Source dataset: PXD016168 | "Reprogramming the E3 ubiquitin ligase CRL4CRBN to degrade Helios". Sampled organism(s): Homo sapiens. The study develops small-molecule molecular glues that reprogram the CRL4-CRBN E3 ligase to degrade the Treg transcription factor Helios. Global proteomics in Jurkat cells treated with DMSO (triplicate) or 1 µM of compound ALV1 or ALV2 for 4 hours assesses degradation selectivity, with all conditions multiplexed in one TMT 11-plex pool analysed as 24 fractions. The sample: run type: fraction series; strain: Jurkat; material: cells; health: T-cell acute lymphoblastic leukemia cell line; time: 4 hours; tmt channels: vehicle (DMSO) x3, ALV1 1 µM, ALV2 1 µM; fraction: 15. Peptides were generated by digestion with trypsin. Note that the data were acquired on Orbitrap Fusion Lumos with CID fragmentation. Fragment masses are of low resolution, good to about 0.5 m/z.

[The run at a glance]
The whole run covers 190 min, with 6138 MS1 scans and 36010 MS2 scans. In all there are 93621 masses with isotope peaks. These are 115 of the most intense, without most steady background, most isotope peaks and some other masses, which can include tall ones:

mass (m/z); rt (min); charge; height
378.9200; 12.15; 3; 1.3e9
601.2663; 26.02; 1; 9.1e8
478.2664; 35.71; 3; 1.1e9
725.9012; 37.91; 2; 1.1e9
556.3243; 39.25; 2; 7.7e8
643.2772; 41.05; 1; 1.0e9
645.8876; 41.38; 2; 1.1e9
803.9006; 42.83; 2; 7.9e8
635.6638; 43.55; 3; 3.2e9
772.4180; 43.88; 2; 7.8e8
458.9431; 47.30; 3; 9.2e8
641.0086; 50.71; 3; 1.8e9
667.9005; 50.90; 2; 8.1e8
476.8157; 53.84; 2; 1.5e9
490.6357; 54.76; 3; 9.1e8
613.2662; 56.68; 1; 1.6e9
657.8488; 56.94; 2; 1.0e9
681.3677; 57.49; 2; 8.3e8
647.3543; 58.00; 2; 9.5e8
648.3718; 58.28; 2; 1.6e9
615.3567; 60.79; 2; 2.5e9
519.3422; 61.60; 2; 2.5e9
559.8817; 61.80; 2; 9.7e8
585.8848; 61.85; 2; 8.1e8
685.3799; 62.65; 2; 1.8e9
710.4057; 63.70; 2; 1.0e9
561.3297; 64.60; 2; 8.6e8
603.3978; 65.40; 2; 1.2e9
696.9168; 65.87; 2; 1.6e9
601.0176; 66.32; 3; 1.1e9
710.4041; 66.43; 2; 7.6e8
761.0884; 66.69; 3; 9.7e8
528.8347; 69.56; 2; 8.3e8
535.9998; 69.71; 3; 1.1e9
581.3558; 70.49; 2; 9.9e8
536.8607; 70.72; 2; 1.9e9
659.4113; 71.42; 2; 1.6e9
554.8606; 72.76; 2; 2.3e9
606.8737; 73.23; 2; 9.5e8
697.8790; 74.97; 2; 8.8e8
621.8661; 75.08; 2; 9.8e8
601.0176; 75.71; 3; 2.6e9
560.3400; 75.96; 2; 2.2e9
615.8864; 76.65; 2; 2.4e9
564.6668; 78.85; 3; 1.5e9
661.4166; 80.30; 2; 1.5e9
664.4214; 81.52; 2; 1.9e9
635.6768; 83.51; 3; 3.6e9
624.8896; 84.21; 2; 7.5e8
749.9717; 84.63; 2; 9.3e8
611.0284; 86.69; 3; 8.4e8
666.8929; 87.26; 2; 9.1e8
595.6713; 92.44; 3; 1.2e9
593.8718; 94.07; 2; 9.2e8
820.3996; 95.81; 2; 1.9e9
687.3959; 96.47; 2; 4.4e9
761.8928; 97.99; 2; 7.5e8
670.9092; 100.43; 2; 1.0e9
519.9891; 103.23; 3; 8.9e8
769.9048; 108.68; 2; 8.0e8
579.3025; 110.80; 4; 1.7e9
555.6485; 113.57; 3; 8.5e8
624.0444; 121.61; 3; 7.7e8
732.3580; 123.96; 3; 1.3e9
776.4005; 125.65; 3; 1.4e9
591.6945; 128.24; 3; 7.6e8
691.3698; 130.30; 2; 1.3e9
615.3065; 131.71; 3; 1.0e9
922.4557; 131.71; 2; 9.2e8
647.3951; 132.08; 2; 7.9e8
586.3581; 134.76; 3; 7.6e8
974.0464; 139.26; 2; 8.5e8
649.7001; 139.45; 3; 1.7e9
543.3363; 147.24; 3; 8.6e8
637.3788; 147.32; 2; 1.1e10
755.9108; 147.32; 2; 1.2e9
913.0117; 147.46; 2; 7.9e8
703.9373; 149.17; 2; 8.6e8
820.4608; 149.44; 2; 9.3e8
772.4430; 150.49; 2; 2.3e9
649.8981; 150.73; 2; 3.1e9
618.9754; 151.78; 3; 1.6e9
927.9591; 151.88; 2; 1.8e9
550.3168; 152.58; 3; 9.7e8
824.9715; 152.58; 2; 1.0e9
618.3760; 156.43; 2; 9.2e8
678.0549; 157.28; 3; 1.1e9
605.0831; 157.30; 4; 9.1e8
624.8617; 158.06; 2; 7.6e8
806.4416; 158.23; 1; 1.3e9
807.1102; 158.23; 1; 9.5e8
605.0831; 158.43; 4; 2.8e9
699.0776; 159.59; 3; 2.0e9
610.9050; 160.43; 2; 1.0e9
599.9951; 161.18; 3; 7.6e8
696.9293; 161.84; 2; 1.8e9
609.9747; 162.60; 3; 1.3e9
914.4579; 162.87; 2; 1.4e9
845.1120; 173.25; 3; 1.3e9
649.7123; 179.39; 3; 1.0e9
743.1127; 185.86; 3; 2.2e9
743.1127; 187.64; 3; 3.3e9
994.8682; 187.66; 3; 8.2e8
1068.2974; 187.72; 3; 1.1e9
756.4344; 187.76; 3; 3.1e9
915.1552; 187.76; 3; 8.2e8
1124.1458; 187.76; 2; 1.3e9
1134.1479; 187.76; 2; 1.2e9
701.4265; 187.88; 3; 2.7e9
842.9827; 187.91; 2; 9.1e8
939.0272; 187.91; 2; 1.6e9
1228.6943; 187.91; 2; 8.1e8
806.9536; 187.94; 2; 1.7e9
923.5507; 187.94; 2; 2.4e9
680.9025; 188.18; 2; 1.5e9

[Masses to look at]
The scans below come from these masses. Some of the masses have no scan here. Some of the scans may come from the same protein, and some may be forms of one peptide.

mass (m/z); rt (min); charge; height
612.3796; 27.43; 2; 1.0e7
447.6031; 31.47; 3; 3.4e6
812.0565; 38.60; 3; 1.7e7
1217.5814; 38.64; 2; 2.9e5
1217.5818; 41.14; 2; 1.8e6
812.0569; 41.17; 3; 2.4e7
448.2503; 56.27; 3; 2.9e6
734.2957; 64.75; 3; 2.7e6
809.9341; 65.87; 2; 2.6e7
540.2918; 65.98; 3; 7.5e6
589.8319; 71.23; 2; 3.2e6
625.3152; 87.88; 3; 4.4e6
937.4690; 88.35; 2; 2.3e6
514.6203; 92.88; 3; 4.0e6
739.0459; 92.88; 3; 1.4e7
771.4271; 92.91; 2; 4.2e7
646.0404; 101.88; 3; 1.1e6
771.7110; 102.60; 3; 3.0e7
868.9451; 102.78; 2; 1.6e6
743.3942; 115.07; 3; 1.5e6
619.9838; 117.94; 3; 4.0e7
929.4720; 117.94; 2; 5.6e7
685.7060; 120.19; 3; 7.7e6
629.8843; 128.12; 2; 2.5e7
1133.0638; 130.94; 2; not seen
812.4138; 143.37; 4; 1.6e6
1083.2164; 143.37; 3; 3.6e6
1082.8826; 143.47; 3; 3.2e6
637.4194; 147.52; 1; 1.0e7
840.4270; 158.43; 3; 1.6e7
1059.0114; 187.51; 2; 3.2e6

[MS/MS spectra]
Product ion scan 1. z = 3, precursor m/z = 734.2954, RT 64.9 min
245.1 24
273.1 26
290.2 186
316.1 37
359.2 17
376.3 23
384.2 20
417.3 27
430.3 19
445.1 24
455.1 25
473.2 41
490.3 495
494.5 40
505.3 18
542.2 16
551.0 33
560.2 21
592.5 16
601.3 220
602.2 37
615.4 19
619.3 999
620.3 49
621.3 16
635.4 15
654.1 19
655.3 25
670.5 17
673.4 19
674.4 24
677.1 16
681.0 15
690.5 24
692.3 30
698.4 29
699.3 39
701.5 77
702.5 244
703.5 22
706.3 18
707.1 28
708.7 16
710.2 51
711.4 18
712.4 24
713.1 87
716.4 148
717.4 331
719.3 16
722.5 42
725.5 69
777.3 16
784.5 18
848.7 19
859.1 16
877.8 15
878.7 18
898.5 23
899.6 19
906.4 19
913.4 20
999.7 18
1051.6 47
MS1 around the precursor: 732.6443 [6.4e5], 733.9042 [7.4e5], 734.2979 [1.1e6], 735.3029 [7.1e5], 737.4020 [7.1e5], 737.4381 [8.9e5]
Annotation: no ion series assigned
Best match: unassigned

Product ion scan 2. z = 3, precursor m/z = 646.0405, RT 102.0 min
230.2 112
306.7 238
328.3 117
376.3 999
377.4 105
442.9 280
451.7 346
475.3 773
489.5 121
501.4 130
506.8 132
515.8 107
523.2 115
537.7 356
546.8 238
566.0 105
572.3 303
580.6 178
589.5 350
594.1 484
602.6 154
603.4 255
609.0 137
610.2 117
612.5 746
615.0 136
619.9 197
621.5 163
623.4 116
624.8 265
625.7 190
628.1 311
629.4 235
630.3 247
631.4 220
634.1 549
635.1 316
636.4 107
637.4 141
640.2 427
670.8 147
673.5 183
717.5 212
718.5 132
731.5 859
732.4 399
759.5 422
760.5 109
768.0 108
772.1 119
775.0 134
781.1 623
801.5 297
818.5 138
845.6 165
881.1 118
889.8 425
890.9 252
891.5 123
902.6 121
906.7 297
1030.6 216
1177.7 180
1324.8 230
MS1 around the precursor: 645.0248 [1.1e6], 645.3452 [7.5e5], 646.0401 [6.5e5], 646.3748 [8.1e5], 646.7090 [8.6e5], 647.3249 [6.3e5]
Annotation: 376.3 -> y1, 475.3 -> y2, 612.5 -> y3, 306.7 -> y3^2, 759.5 -> y4, 906.7 -> y5, 768.0 -> y11^2, 818.5 -> y12^2, 501.4 -> b3, 572.3 -> b4, 673.5 -> b5, 801.5 -> b6, 902.6 -> b7, 451.7 -> b7^2, 1030.6 -> b8, 515.8 -> b8^2, 1177.7 -> b9, 589.5 -> b9^2, 1324.8 -> b10, 731.5 -> b11^2, 781.1 -> b12^2, 623.4 -> y8-18^2, 442.9 -> b7-18^2, 772.1 -> b12-18^2, 640.2 -> precursor-18^3, 377.4 -> y1+i, 760.5 -> y4+i
Best match: (tmt)-ATVATQTQFFHVK(tmt), secure, 99%
From: Gamma-interferon-inducible protein 16 (IFI16, Q16666) (or a close relative)

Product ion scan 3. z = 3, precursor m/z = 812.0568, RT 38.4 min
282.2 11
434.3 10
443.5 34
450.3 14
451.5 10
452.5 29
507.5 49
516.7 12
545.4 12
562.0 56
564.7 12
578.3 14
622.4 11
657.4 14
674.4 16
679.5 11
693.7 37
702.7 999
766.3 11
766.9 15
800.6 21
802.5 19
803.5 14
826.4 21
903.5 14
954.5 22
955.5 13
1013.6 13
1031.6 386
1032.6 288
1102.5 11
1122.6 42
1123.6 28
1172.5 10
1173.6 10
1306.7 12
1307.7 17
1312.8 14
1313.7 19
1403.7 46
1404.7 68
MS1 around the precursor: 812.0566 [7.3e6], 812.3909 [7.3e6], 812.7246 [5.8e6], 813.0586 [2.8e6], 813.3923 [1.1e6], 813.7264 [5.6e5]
Annotation: 826.4 -> y8, 954.5 -> y10, 1122.6 -> y12, 562.0 -> y12^2, 1306.7 -> y14, 1403.7 -> y15, 702.7 -> y15^2, 802.5 -> b5, 903.5 -> b6, 452.5 -> b6^2, 1031.6 -> b7, 1312.8 -> b10, 955.5 -> y10+i, 1032.6 -> b7+i, 1123.6 -> y12+i
Best match: (tmt)-VSEEQTQPPSPAGAGM(ox)STAMGR, probable, 85%; else (tmt)-VSEEQTQPPSPAGAGMSTAM(ox)GR, outside chance, 15%
The site of the modification is ambiguous.
From: Gamma-interferon-inducible protein 16 (IFI16, Q16666)

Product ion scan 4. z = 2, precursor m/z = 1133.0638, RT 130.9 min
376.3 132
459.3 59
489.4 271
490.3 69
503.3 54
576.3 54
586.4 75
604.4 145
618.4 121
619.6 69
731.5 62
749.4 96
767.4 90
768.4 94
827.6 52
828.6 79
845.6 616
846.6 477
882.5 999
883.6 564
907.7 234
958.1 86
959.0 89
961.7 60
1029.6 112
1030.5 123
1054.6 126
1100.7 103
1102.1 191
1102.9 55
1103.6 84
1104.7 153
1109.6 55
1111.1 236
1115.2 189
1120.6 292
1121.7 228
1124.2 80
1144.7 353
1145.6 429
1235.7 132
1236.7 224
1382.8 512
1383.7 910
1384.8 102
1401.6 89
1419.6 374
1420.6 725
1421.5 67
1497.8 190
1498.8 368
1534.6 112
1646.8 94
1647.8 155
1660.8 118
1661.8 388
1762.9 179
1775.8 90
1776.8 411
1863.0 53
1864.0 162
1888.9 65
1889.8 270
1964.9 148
Annotation: 376.3 -> y1, 489.4 -> y2, 618.4 -> y3, 731.5 -> y4, 845.6 -> y5, 1120.6 -> y7, 1235.7 -> y8, 1382.8 -> y9, 1497.8 -> y10, 1660.8 -> y11, 1863.0 -> y13, 503.3 -> b3, 604.4 -> b4, 767.4 -> b5, 882.5 -> b6, 1029.6 -> b7, 1144.7 -> b8, 1419.6 -> b10, 1646.8 -> b12, 1775.8 -> b13, 1888.9 -> b14, 827.6 -> y5-18, 828.6 -> y5-17, 1103.6 -> y7-17, 586.4 -> b4-18, 749.4 -> b5-18, 1401.6 -> b10-18, 576.3 -> a4, 490.3 -> y2+i, 883.6 -> b6+i, 1121.7 -> y7+i
Best match: (tmt)-ATTTYDFDC(cam)DNLELK(tmt) isolated at M+1, probable, 85%; else (tmt)-ATTTYDFDC(cam)DN(deam)LELK(tmt), outside chance, 10%
The 1 Da shift has two readings: isotope or deamidation.
From: Mis18-binding protein 1 (MIS18BP1, Q6P0N0)

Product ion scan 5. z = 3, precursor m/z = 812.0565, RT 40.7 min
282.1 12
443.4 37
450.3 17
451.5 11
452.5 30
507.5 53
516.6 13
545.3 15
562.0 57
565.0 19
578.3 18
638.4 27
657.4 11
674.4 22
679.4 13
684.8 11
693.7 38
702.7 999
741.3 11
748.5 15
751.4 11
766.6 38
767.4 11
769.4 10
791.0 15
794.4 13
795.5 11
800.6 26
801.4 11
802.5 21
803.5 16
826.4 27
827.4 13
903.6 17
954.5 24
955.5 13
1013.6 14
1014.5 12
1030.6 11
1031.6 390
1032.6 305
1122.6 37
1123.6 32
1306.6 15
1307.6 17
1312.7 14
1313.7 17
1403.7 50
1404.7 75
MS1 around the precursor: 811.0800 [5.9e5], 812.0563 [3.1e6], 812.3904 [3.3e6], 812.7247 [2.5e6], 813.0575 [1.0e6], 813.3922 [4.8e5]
The same precursor as scan 3, but 2 min later. A modification may sit on another residue here, which would move the fragments between the two sites. Recurring here: that scan's b7, y8, y10, y12, y12^2, y14, y15 and y15^2.
Annotation: 638.4 -> y6, 826.4 -> y8, 954.5 -> y10, 1122.6 -> y12, 562.0 -> y12^2, 1306.6 -> y14, 1403.7 -> y15, 702.7 -> y15^2, 766.6 -> y16^2, 674.4 -> b4, 802.5 -> b5, 452.5 -> b6^2, 1031.6 -> b7, 827.4 -> y8+i, 955.5 -> y10+i, 1032.6 -> b7+i, 1123.6 -> y12+i
Best match: (tmt)-VSEEQTQPPSPAGAGMSTAM(ox)GR, probable, 95%
From: Gamma-interferon-inducible protein 16 (IFI16, Q16666)

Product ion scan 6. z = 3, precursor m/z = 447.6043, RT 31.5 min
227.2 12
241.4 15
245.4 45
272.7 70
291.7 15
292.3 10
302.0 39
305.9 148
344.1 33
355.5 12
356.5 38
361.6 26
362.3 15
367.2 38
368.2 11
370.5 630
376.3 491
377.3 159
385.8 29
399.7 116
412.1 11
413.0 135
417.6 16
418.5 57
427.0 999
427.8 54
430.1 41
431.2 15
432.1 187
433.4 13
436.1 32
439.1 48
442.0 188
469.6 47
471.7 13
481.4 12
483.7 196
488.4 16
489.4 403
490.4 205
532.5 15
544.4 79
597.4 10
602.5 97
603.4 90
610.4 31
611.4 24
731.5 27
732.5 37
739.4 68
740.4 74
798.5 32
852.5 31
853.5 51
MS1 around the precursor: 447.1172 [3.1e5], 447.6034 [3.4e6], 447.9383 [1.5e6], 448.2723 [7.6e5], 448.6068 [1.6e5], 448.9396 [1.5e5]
Annotation: 376.3 -> y1, 489.4 -> y2, 245.4 -> y2^2, 602.5 -> y3, 302.0 -> y3^2, 731.5 -> y4, 367.2 -> b1, 610.4 -> b3, 305.9 -> b3^2, 739.4 -> b4, 370.5 -> b4^2, 852.5 -> b5, 427.0 -> b5^2, 483.7 -> b6^2, 442.0 -> precursor-18^3, 368.2 -> b1+i, 377.3 -> y1+i
Best match: (tmt)-HNEELLK(tmt), secure, 99%
From: Structural maintenance of chromosomes protein 6 (SMC6, Q96SB8)

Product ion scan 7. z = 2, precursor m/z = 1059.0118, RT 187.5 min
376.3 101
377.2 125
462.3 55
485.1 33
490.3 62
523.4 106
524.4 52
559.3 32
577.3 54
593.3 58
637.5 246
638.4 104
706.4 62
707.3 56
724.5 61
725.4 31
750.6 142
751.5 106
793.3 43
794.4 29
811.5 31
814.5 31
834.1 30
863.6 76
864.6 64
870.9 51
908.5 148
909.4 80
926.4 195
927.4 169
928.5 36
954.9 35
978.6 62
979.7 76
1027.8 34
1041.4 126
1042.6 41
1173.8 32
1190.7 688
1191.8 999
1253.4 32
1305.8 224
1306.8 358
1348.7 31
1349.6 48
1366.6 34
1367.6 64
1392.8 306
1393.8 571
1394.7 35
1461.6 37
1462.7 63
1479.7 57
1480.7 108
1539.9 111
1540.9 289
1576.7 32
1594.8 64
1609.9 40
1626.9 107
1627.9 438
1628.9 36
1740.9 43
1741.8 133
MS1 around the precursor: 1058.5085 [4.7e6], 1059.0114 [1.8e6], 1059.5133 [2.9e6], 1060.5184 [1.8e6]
Annotation: 376.3 -> y1, 490.3 -> y2, 637.5 -> y3, 1366.6 -> b8, 1480.7 -> b9, 1627.9 -> b10, 814.5 -> b10^2, 1741.8 -> b11, 1348.7 -> b8-18, 1349.6 -> b8-17, 1462.7 -> b9-18, 1609.9 -> b10-18, 638.4 -> y3+i, 1628.9 -> b10+i
Best match: (tmt)-C(cam)DC(cam)VIRWM(ox)NM(ox)NK(tmt), outside chance, 25%
From: Leucine-rich repeat neuronal protein 3 (LRRN3, Q9H3W5), if the peptide is right

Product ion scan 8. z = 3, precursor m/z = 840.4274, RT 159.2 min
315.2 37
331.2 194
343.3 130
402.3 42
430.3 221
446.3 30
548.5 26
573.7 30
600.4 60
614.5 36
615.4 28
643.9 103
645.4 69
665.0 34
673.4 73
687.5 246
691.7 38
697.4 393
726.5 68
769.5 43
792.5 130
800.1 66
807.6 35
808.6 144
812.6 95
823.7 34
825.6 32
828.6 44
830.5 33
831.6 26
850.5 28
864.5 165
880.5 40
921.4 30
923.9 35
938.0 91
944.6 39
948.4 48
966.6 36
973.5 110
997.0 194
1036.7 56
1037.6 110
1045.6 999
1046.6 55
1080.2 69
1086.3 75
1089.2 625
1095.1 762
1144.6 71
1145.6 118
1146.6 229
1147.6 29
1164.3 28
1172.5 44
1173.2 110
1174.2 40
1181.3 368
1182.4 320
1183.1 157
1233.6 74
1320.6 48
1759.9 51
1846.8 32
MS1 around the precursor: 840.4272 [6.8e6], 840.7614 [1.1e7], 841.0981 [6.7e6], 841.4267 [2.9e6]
Annotation: 687.5 -> b4, 1173.2 -> b17^2, 643.9 -> y15-18^3, 331.2 -> y2 or b1, 1095.1 -> y17^2 or b16^2
Best match: (tmt)-TNQNIM(ox)ENRLLM(ox)QDPERR, outside chance, 25%
From: Coiled-coil and C2 domain-containing protein 2A (CC2D2A, Q9P2K1), if the peptide is right

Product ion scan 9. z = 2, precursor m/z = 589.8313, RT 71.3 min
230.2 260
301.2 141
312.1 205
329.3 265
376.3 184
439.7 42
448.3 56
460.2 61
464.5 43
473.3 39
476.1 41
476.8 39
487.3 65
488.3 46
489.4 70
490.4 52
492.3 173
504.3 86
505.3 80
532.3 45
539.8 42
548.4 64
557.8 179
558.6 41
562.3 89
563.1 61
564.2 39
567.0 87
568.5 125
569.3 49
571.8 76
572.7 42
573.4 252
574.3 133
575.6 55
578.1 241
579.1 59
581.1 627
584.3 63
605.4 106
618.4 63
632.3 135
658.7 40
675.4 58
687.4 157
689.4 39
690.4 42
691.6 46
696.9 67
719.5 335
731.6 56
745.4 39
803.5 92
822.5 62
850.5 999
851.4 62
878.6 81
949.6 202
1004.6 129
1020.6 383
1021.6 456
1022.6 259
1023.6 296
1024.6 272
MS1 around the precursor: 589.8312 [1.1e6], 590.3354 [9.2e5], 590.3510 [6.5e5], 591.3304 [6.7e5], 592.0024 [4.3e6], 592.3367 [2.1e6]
Annotation: 460.2 -> y4, 574.3 -> y5, 687.4 -> y6, 850.5 -> y7, 492.3 -> b2, 605.4 -> b3, 719.5 -> b4, 1004.6 -> b7, 301.2 -> a1, 822.5 -> a5, 329.3 -> y3 or b1, 581.1 -> precursor-18^2, 851.4 -> y7+i
Best match: (tmt)-VYINMPGR, secure, 99%
From: Hematopoietic cell signal transducer (HCST, Q9UBK5)

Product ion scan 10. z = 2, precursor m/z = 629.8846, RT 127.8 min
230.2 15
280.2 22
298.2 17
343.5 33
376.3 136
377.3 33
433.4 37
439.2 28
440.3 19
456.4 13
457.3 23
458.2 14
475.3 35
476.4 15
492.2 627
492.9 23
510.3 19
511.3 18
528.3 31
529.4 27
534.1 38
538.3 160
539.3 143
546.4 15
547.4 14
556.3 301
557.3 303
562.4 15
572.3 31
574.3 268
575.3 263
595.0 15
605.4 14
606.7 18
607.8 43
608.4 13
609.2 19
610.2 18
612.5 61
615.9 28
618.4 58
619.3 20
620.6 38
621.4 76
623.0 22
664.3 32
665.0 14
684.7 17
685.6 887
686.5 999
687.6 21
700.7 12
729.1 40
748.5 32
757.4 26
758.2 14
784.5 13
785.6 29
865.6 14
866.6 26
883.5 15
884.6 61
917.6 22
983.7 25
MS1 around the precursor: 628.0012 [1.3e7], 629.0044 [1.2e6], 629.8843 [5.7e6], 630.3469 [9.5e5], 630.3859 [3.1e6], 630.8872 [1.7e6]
Annotation: 376.3 -> y1, 685.6 -> y4, 343.5 -> y4^2, 492.2 -> y7^2, 574.3 -> b5, 457.3 -> b4-18, 556.3 -> b5-18, 377.3 -> y1+i
Best match: EFPTVPLVK(tmt), probable, 95%
From: UTP--glucose-1-phosphate uridylyltransferase (UGP2, Q16851)

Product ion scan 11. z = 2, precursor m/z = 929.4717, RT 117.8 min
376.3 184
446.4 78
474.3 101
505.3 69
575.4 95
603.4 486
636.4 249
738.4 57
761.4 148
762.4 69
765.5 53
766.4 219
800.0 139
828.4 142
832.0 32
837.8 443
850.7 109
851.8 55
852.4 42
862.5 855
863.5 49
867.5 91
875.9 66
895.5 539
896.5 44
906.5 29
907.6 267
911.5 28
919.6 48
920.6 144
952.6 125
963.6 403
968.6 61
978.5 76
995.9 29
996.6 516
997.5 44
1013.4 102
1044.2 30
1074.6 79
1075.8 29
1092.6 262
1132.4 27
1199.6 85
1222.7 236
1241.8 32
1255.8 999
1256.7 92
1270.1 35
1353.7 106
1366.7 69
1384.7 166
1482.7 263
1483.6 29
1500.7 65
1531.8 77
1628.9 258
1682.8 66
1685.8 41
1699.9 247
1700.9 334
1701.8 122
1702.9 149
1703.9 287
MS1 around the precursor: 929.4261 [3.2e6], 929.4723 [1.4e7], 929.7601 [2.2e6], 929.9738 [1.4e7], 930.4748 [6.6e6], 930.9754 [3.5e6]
Annotation: 376.3 -> y1, 505.3 -> y2, 636.4 -> y3, 765.5 -> y4, 862.5 -> y5, 963.6 -> y6, 1092.6 -> y7, 1255.8 -> y8, 1384.7 -> y9, 1531.8 -> y10, 474.3 -> b2, 603.4 -> b3, 766.4 -> b4, 895.5 -> b5, 996.6 -> b6, 1222.7 -> b8, 1353.7 -> b9, 1482.7 -> b10, 1074.6 -> y7-18, 1366.7 -> y9-18, 978.5 -> b6-18, 446.4 -> a2, 575.4 -> a3, 738.4 -> a4, 867.5 -> a5, 968.6 -> a6, 920.6 -> precursor-18^2, 863.5 -> y5+i, 896.5 -> b5+i, 997.5 -> b6+i, 1256.7 -> y8+i, 1483.6 -> b10+i
Best match: (tmt)-PFEYETPEMEK(tmt), secure, 99%
From: Gamma-interferon-inducible protein 16 (IFI16, Q16666)

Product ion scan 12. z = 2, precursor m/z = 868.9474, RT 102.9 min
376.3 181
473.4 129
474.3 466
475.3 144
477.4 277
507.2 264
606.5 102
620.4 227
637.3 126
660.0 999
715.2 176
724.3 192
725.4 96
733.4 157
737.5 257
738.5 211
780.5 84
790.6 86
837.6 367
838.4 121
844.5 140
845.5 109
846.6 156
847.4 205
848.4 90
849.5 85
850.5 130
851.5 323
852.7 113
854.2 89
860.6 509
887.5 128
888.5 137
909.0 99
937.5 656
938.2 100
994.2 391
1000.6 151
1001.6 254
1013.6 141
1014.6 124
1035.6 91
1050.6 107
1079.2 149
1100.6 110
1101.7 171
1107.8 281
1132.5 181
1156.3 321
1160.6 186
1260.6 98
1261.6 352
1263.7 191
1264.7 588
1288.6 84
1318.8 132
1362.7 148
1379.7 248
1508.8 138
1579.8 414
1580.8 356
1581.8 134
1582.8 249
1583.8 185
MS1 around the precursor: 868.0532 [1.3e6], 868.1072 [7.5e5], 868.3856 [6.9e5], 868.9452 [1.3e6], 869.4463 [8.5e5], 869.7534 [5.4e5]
Annotation: 376.3 -> y1, 477.4 -> y2, 606.5 -> y3, 737.5 -> y4, 850.5 -> y5, 1013.6 -> y6, 1100.6 -> y7, 1263.7 -> y8, 474.3 -> b2, 637.3 -> b3, 724.3 -> b4, 887.5 -> b5, 1000.6 -> b6, 1260.6 -> b8, 475.3 -> b2+i, 725.4 -> b4+i
Best match: (tmt)-EDYSYIMETK(tmt), secure, 99%
From: Structural maintenance of chromosomes protein 6 (SMC6, Q96SB8)

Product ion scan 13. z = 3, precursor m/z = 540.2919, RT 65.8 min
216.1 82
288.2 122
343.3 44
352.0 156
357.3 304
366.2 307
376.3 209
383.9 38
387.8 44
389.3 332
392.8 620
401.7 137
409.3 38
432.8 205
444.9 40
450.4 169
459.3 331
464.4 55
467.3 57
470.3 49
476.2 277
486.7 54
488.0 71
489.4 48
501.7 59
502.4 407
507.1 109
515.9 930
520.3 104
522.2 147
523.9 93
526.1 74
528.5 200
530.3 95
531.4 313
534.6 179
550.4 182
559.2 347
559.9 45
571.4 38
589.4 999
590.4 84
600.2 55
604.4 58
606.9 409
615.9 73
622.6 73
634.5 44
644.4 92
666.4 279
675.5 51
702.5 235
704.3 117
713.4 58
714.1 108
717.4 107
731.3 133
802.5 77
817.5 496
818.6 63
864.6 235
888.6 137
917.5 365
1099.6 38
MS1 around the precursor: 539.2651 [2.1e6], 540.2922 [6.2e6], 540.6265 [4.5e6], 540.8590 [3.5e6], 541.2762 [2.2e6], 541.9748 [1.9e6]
Annotation: 288.2 -> y2, 389.3 -> y3, 502.4 -> y4, 589.4 -> y5, 702.5 -> y6, 352.0 -> y6^2, 817.5 -> y7, 409.3 -> y7^2, 888.6 -> y8, 444.9 -> y8^2, 530.3 -> b3, 644.4 -> b4, 731.3 -> b5, 802.5 -> b6, 401.7 -> b6^2, 917.5 -> b7, 459.3 -> b7^2, 515.9 -> b8^2, 559.2 -> b9^2, 615.9 -> b10^2, 666.4 -> b11^2, 571.4 -> y5-18, 713.4 -> b5-18, 392.8 -> b6-18^2, 450.4 -> b7-18^2, 507.1 -> b8-18^2, 1099.6 -> b9-18, 550.4 -> b9-18^2, 606.9 -> b10-18^2, 714.1 -> b12-18^2, 534.6 -> precursor-18^3, 590.4 -> y5+i, 818.6 -> y7+i
Best match: (tmt)-DGQNSADISITLR, secure, 99%
From: Structural maintenance of chromosomes protein 6 (SMC6, Q96SB8)

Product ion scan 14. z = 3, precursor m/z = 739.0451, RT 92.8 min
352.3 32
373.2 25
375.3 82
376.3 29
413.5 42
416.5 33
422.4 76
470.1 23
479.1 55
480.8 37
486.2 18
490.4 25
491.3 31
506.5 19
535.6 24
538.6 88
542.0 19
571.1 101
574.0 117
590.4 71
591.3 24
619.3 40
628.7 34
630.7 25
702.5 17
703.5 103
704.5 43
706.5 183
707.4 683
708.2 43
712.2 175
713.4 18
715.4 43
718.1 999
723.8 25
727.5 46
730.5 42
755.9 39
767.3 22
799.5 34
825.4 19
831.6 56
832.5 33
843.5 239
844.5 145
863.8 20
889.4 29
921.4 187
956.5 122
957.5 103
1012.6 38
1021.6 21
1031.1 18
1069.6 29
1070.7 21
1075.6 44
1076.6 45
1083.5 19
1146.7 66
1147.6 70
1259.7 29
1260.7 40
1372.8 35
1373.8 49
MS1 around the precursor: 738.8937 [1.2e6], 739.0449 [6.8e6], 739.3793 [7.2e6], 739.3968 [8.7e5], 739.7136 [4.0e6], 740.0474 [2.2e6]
Annotation: 375.3 -> y3, 490.4 -> y4, 619.3 -> y5, 706.5 -> y6, 843.5 -> y7, 422.4 -> y7^2, 956.5 -> y8, 1069.6 -> y9, 571.1 -> y10^2, 491.3 -> b2, 590.4 -> b3, 703.5 -> b4, 831.6 -> b5, 1075.6 -> b7, 538.6 -> b7^2, 1146.7 -> b8, 574.0 -> b8^2, 1259.7 -> b9, 1372.8 -> b10, 921.4 -> b14^2, 376.3 -> y3+i, 591.3 -> b3+i, 704.5 -> b4+i, 832.5 -> b5+i, 844.5 -> y7+i, 1070.7 -> y9+i
Best match: (tmt)-NM(ox)VLQEDAILHSEDSLR, secure, 99%
From: BLOC-1-related complex subunit 7 (BORCS7, Q96B45)

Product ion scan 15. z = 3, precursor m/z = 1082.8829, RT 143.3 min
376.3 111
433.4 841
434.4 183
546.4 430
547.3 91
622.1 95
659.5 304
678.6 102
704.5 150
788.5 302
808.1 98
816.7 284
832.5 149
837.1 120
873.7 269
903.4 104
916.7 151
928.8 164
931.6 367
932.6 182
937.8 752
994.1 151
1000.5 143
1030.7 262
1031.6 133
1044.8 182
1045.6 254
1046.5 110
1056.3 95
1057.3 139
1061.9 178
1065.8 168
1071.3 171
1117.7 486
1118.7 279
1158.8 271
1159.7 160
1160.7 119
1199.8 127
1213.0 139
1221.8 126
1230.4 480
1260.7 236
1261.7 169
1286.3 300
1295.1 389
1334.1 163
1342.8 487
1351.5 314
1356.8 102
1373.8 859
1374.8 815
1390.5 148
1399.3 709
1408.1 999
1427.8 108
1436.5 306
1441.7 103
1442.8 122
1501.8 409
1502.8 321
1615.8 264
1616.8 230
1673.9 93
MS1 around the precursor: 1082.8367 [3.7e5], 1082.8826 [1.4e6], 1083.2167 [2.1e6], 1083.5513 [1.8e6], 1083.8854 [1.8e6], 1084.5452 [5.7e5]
Annotation: 376.3 -> y1, 433.4 -> y2, 546.4 -> y3, 659.5 -> y4, 788.5 -> y5, 916.7 -> y6, 1030.7 -> y7, 1117.7 -> y8, 816.7 -> y14^2, 873.7 -> y15^2, 937.8 -> y16^2, 994.1 -> y17^2, 1044.8 -> y18^2, 1158.8 -> y20^2, 704.5 -> b4, 832.5 -> b5, 931.6 -> b6, 1045.6 -> b7, 1260.7 -> b9, 1373.8 -> b10, 1501.8 -> b11, 1615.8 -> b12, 837.1 -> b13^2, 1065.8 -> b18^2, 1230.4 -> b21^2, 1351.5 -> b23^2, 1408.1 -> b24^2, 1436.5 -> b25^2, 1442.8 -> y11-18, 1356.8 -> b10-17, 434.4 -> y2+i, 547.3 -> y3+i, 932.6 -> b6+i, 1031.6 -> y7+i, 1046.5 -> b7+i, 1118.7 -> y8+i, 1261.7 -> b9+i, 1374.8 -> b10+i, 1502.8 -> b11+i, 1616.8 -> b12+i
Best match: (tmt)-FPDDQVNNTIQNGGGDDLSNQELIGK(tmt), secure, 99%
From: Mis18-binding protein 1 (MIS18BP1, Q6P0N0)

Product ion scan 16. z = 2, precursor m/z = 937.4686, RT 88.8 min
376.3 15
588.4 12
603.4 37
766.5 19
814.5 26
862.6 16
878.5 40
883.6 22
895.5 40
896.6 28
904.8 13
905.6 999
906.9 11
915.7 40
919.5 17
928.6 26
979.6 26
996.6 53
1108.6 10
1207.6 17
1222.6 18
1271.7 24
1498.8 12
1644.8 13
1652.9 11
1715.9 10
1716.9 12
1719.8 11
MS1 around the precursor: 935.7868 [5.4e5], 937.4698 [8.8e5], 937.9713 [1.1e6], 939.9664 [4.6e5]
Against scan 11, the neutral mass is about 15.99 Da heavier. Shared peaks include scan 11's b3, b4, b5, b6, b8 and y1. Moved by the same mass: scan 11's b10 to 1498.8, y5 to 878.5, y6 to 979.6, y8 to 1271.7.
Annotation: 376.3 -> y1, 878.5 -> y5, 979.6 -> y6, 1271.7 -> y8, 603.4 -> b3, 766.5 -> b4, 895.5 -> b5, 996.6 -> b6, 1222.6 -> b8, 1498.8 -> b10, 928.6 -> precursor-18^2, 896.6 -> b5+i
Best match: (tmt)-PFEYETPEM(ox)EK(tmt), secure, 99%
From: Gamma-interferon-inducible protein 16 (IFI16, Q16666)

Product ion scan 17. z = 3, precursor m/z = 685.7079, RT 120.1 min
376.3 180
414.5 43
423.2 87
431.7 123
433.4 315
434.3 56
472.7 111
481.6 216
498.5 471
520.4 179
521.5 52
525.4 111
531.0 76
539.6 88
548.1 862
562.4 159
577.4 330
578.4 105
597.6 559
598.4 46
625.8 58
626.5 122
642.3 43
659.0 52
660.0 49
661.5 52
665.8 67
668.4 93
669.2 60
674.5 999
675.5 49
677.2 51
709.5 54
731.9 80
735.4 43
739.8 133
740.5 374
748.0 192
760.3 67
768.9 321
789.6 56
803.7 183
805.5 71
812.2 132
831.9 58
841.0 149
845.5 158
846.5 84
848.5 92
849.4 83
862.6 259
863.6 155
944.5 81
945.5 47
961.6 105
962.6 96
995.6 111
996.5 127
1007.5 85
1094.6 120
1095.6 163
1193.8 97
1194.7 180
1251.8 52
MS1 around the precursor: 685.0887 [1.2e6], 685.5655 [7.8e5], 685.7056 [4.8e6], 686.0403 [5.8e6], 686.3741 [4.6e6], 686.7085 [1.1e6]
Annotation: 376.3 -> y1, 433.4 -> y2, 520.4 -> y3, 577.4 -> y4, 805.5 -> y6, 862.6 -> y7, 961.6 -> y8, 481.6 -> y8^2, 531.0 -> y9^2, 661.5 -> y11^2, 848.5 -> b6, 995.6 -> b7, 498.5 -> b7^2, 1094.6 -> b8, 548.1 -> b8^2, 1193.8 -> b9, 597.6 -> b9^2, 768.9 -> b13^2, 812.2 -> b14^2, 845.5 -> y7-17, 578.4 -> y4+i, 846.5 -> y7-17+i, 863.6 -> y7+i
Best match: (tmt)-FGSNVNFVVGNNGSGK(tmt), secure, 99%
From: Structural maintenance of chromosomes protein 6 (SMC6, Q96SB8)

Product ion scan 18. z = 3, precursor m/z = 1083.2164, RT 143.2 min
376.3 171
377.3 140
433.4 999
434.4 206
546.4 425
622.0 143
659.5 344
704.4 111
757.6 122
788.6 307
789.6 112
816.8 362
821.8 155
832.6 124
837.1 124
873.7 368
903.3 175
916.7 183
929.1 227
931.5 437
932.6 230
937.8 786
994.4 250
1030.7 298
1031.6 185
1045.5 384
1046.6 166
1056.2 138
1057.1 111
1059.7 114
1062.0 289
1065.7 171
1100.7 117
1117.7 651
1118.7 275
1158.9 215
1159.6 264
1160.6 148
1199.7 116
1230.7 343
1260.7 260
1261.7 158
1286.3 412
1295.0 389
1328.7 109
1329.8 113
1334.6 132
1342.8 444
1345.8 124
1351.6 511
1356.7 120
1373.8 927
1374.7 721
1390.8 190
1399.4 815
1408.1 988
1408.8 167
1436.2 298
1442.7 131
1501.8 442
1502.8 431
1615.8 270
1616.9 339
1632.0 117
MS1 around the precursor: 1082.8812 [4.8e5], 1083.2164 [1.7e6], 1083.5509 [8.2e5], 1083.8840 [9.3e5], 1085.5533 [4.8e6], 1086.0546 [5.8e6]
Annotation: 376.3 -> y1, 433.4 -> y2, 546.4 -> y3, 659.5 -> y4, 788.6 -> y5, 916.7 -> y6, 1030.7 -> y7, 1117.7 -> y8, 1230.7 -> y9, 1345.8 -> y10, 1632.0 -> y14, 816.8 -> y14^2, 873.7 -> y15^2, 937.8 -> y16^2, 994.4 -> y17^2, 1158.9 -> y20^2, 1329.8 -> y23^2, 704.4 -> b4, 832.6 -> b5, 931.5 -> b6, 1045.5 -> b7, 1159.6 -> b8, 1260.7 -> b9, 1373.8 -> b10, 1501.8 -> b11, 1615.8 -> b12, 837.1 -> b13^2, 1065.7 -> b18^2, 1295.0 -> b22^2, 1351.6 -> b23^2, 1408.1 -> b24^2, 1328.7 -> y10-17, 1356.7 -> b10-17, 434.4 -> y2+i, 789.6 -> y5+i, 932.6 -> b6+i, 1031.6 -> y7+i, 1046.6 -> b7+i, 1118.7 -> y8+i, 1160.6 -> b8+i, 1261.7 -> b9+i, 1374.7 -> b10+i, 1502.8 -> b11+i, 1616.9 -> b12+i
Best match: (tmt)-FPDDQVNNTIQNGGGDDLSNQELIGK(tmt) isolated at M+1, favoured, 70%; else (tmt)-FPDDQVNNTIQN(deam)GGGDDLSNQELIGK(tmt), outside chance, 25%
The 1 Da shift has two readings: isotope or deamidation.
From: Mis18-binding protein 1 (MIS18BP1, Q6P0N0)

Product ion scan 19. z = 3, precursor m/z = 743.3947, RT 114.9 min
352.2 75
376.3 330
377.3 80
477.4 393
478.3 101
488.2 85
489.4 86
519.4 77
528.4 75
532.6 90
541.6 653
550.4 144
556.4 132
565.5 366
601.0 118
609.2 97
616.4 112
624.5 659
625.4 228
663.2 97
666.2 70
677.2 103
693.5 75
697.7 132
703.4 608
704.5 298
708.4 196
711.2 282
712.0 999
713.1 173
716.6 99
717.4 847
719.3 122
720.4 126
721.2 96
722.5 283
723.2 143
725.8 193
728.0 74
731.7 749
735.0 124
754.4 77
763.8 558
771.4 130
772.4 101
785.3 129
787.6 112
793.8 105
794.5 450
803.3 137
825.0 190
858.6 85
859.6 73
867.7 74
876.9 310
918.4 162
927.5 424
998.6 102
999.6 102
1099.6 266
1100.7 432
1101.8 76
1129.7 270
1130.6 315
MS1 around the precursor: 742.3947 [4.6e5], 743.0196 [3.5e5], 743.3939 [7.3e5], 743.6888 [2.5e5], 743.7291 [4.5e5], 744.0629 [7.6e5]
Annotation: 376.3 -> y1, 477.4 -> y2, 624.5 -> y3, 771.4 -> y4, 858.6 -> y5, 1129.7 -> y8, 565.5 -> y8^2, 763.8 -> y12^2, 556.4 -> b3, 703.4 -> b4, 352.2 -> b4^2, 998.6 -> b7, 1099.6 -> b8, 550.4 -> b8^2, 876.9 -> b14^2, 541.6 -> b8-18^2, 720.4 -> b12-18^2, 867.7 -> b14-18^2, 528.4 -> a3, 377.3 -> y1+i, 478.3 -> y2+i, 625.4 -> y3+i, 704.5 -> b4+i
Best match: (tmt)-TPQM(ox)PPTTPSSSFFTK(tmt), secure, 99%
From: Gamma-interferon-inducible protein 16 (IFI16, Q16666)

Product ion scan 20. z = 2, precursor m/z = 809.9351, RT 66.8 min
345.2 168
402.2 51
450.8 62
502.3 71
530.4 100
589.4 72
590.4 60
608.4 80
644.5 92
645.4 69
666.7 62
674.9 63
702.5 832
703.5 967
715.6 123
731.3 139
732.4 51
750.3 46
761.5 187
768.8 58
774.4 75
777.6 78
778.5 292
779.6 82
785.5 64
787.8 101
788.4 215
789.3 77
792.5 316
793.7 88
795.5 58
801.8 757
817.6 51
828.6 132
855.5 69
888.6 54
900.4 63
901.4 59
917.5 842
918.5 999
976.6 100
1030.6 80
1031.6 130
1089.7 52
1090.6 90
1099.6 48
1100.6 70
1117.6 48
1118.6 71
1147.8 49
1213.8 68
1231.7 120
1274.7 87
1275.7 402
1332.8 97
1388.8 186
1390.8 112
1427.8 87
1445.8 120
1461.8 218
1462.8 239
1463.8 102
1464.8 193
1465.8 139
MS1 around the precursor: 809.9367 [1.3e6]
The same neutral mass as scan 13, in a different charge state. Shared peaks include scan 13's b3, b4, b5, b7, y5, y6, y7 and y8.
Annotation: 589.4 -> y5, 702.5 -> y6, 817.6 -> y7, 888.6 -> y8, 1089.7 -> y10, 1274.7 -> y12, 345.2 -> b1, 402.2 -> b2, 530.4 -> b3, 644.5 -> b4, 731.3 -> b5, 917.5 -> b7, 1030.6 -> b8, 1117.6 -> b9, 785.5 -> b6-17, 900.4 -> b7-17, 1099.6 -> b9-18, 1100.6 -> b9-17, 1427.8 -> b12-17, 703.5 -> a5, 774.4 -> a6, 801.8 -> precursor-17^2, 732.4 -> b5+i
Best match: (tmt)-DGQNSADISITLR, secure, 99%
From: Structural maintenance of chromosomes protein 6 (SMC6, Q96SB8)

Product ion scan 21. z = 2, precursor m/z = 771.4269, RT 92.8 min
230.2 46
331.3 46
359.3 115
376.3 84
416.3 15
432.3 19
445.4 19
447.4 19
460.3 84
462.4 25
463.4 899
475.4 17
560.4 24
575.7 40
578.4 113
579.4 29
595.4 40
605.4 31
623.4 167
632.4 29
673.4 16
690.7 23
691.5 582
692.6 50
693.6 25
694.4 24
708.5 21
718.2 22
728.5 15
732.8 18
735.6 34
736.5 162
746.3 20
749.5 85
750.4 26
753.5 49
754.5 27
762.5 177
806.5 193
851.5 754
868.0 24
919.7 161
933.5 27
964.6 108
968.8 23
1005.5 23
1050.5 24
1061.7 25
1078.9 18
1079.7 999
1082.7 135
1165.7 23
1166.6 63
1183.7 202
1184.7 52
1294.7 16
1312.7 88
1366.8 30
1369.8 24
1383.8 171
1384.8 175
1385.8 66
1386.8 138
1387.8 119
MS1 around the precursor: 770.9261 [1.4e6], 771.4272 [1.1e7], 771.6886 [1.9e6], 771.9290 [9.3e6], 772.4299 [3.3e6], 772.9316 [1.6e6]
Annotation: 376.3 -> y1, 463.4 -> y2, 578.4 -> y3, 691.5 -> y4, 806.5 -> y5, 919.7 -> y6, 1082.7 -> y7, 1183.7 -> y8, 359.3 -> b1, 460.3 -> b2, 623.4 -> b3, 736.5 -> b4, 851.5 -> b5, 964.6 -> b6, 1079.7 -> b7, 1166.6 -> b8, 445.4 -> y2-18, 560.4 -> y3-18, 673.4 -> y4-18, 1165.7 -> y8-18, 605.4 -> b3-18, 1061.7 -> b7-18, 331.3 -> a1, 432.3 -> a2, 595.4 -> a3, 708.5 -> a4, 762.5 -> precursor-18^2, 579.4 -> y3+i, 692.6 -> y4+i, 1184.7 -> y8+i
Best match: (tmt)-ETYLDLDSK(tmt), secure, 99%
From: Structural maintenance of chromosomes protein 6 (SMC6, Q96SB8)

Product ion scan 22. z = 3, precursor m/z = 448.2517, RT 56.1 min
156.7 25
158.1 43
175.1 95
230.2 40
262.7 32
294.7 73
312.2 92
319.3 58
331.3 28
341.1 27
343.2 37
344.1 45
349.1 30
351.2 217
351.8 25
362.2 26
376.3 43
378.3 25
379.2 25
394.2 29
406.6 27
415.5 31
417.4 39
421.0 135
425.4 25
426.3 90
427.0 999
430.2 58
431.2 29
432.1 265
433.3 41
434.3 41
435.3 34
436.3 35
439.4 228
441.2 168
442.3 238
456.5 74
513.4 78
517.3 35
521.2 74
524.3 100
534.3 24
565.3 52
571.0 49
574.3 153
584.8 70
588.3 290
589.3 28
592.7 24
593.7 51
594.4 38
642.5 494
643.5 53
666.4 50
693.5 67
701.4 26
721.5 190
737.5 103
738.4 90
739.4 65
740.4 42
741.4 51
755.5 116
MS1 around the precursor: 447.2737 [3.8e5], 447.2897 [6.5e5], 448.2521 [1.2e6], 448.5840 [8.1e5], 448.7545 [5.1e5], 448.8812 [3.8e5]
Annotation: 175.1 -> y1, 312.2 -> y2, 441.2 -> y3, 588.3 -> y4, 294.7 -> y4^2, 701.4 -> y5, 351.2 -> y5^2, 343.2 -> b1, 456.5 -> b2, 513.4 -> b3, 642.5 -> b4, 755.5 -> b5, 584.8 -> b8^2, 439.4 -> b2-17, 737.5 -> b5-18, 442.3 -> precursor-18^3, 589.3 -> y4+i, 643.5 -> b4+i
Best match: (tmt)-LLGEIM(ox)EHR, secure, 99%
From: Structural maintenance of chromosomes protein 6 (SMC6, Q96SB8)

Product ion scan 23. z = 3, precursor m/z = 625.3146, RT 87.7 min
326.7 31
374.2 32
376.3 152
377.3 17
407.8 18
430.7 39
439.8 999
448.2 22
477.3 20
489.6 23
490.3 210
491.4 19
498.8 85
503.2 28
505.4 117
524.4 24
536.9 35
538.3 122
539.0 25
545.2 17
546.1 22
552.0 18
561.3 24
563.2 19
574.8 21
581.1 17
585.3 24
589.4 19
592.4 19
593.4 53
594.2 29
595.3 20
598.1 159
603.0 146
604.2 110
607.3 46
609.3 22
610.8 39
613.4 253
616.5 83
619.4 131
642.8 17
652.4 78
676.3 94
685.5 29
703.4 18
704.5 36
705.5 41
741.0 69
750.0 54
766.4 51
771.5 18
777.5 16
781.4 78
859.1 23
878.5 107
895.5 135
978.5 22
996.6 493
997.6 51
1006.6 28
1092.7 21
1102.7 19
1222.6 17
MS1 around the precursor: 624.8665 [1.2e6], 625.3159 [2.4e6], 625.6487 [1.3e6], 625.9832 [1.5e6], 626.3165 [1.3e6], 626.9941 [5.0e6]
The same neutral mass as scan 16, at another charge. Recurring here: that scan's b4, b5, b6, b8, y1 and y5.
Annotation: 376.3 -> y1, 505.4 -> y2, 652.4 -> y3, 781.4 -> y4, 878.5 -> y5, 439.8 -> y5^2, 490.3 -> y6^2, 766.4 -> b4, 895.5 -> b5, 448.2 -> b5^2, 996.6 -> b6, 498.8 -> b6^2, 1222.6 -> b8, 685.5 -> b9^2, 750.0 -> b10^2, 585.3 -> b3-18, 978.5 -> b6-18, 538.3 -> b7-18^2, 603.0 -> b8-18^2, 676.3 -> b9-18^2, 741.0 -> b10-18^2, 619.4 -> precursor-18^3, 377.3 -> y1+i, 997.6 -> b6+i
Best match: (tmt)-PFEYETPEM(ox)EK(tmt), secure, 99%
From: Gamma-interferon-inducible protein 16 (IFI16, Q16666)

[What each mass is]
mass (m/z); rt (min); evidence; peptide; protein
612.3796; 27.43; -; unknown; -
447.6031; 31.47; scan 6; (tmt)-HNEELLK(tmt); SMC6
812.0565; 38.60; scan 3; (tmt)-VSEEQTQPPSPAGAGM(ox)STAMGR (site uncertain); IFI16
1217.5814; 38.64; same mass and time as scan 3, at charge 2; (tmt)-VSEEQTQPPSPAGAGM(ox)STAMGR (site uncertain); IFI16
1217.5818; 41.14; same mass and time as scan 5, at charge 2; (tmt)-VSEEQTQPPSPAGAGMSTAM(ox)GR; IFI16
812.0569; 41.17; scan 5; (tmt)-VSEEQTQPPSPAGAGMSTAM(ox)GR; IFI16
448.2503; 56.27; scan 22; (tmt)-LLGEIM(ox)EHR; SMC6
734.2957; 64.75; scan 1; unknown; -
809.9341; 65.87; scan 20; (tmt)-DGQNSADISITLR; SMC6
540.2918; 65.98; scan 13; (tmt)-DGQNSADISITLR; SMC6
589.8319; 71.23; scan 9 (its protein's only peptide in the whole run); (tmt)-VYINMPGR; HCST (rests on one peptide)
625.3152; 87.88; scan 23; (tmt)-PFEYETPEM(ox)EK(tmt); IFI16
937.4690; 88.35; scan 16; (tmt)-PFEYETPEM(ox)EK(tmt); IFI16
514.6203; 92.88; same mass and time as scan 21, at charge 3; (tmt)-ETYLDLDSK(tmt); SMC6
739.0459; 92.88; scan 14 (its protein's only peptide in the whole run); (tmt)-NM(ox)VLQEDAILHSEDSLR; BORCS7 (rests on one peptide)
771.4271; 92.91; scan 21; (tmt)-ETYLDLDSK(tmt); SMC6
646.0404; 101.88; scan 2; (tmt)-ATVATQTQFFHVK(tmt); IFI16 (or a close relative)
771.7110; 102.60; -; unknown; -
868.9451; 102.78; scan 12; (tmt)-EDYSYIMETK(tmt); SMC6
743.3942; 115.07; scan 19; (tmt)-TPQM(ox)PPTTPSSSFFTK(tmt); IFI16
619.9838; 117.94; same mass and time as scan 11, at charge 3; (tmt)-PFEYETPEMEK(tmt); IFI16
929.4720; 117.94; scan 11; (tmt)-PFEYETPEMEK(tmt); IFI16
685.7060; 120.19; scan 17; (tmt)-FGSNVNFVVGNNGSGK(tmt); SMC6
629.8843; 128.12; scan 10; EFPTVPLVK(tmt); UGP2
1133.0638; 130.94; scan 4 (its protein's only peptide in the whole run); (tmt)-ATTTYDFDC(cam)DNLELK(tmt) isolated at M+1; MIS18BP1 (rests on one peptide)
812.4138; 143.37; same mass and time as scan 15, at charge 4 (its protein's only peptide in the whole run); (tmt)-FPDDQVNNTIQNGGGDDLSNQELIGK(tmt); MIS18BP1 (rests on one peptide)
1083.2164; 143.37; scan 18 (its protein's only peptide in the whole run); (tmt)-FPDDQVNNTIQNGGGDDLSNQELIGK(tmt) isolated at M+1 (uncertain); MIS18BP1 (rests on one peptide)
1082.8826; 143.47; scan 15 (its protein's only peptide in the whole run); (tmt)-FPDDQVNNTIQNGGGDDLSNQELIGK(tmt); MIS18BP1 (rests on one peptide)
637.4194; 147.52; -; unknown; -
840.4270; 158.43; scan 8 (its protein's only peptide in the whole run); (tmt)-TNQNIM(ox)ENRLLM(ox)QDPERR (only a guess); CC2D2A, if the peptide is right (rests on one peptide)
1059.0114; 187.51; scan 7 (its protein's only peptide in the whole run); (tmt)-C(cam)DC(cam)VIRWM(ox)NM(ox)NK(tmt) (only a guess); LRRN3, if the peptide is right (rests on one peptide)

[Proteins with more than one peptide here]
- Scans 2, 3, 5, 11, 16, 19 and 23: 4 peptides of Gamma-interferon-inducible protein 16 (IFI16, Q16666). These scans cover residues 144-165, 215-225, 231-243 and 428-443 of its 785 residues. 1 of the peptides could also come from a close relative.
- Scans 4, 15 and 18: 2 peptides of Mis18-binding protein 1 (MIS18BP1, Q6P0N0). These scans cover residues 520-534 and 562-587 of its 1132 residues.
- Scans 6, 12, 13, 17, 20, 21 and 22: 6 peptides of Structural maintenance of chromosomes protein 6 (SMC6, Q96SB8). These scans cover residues 67-82, 112-124, 221-230, 698-704, 900-908 and 918-926 of its 1091 residues.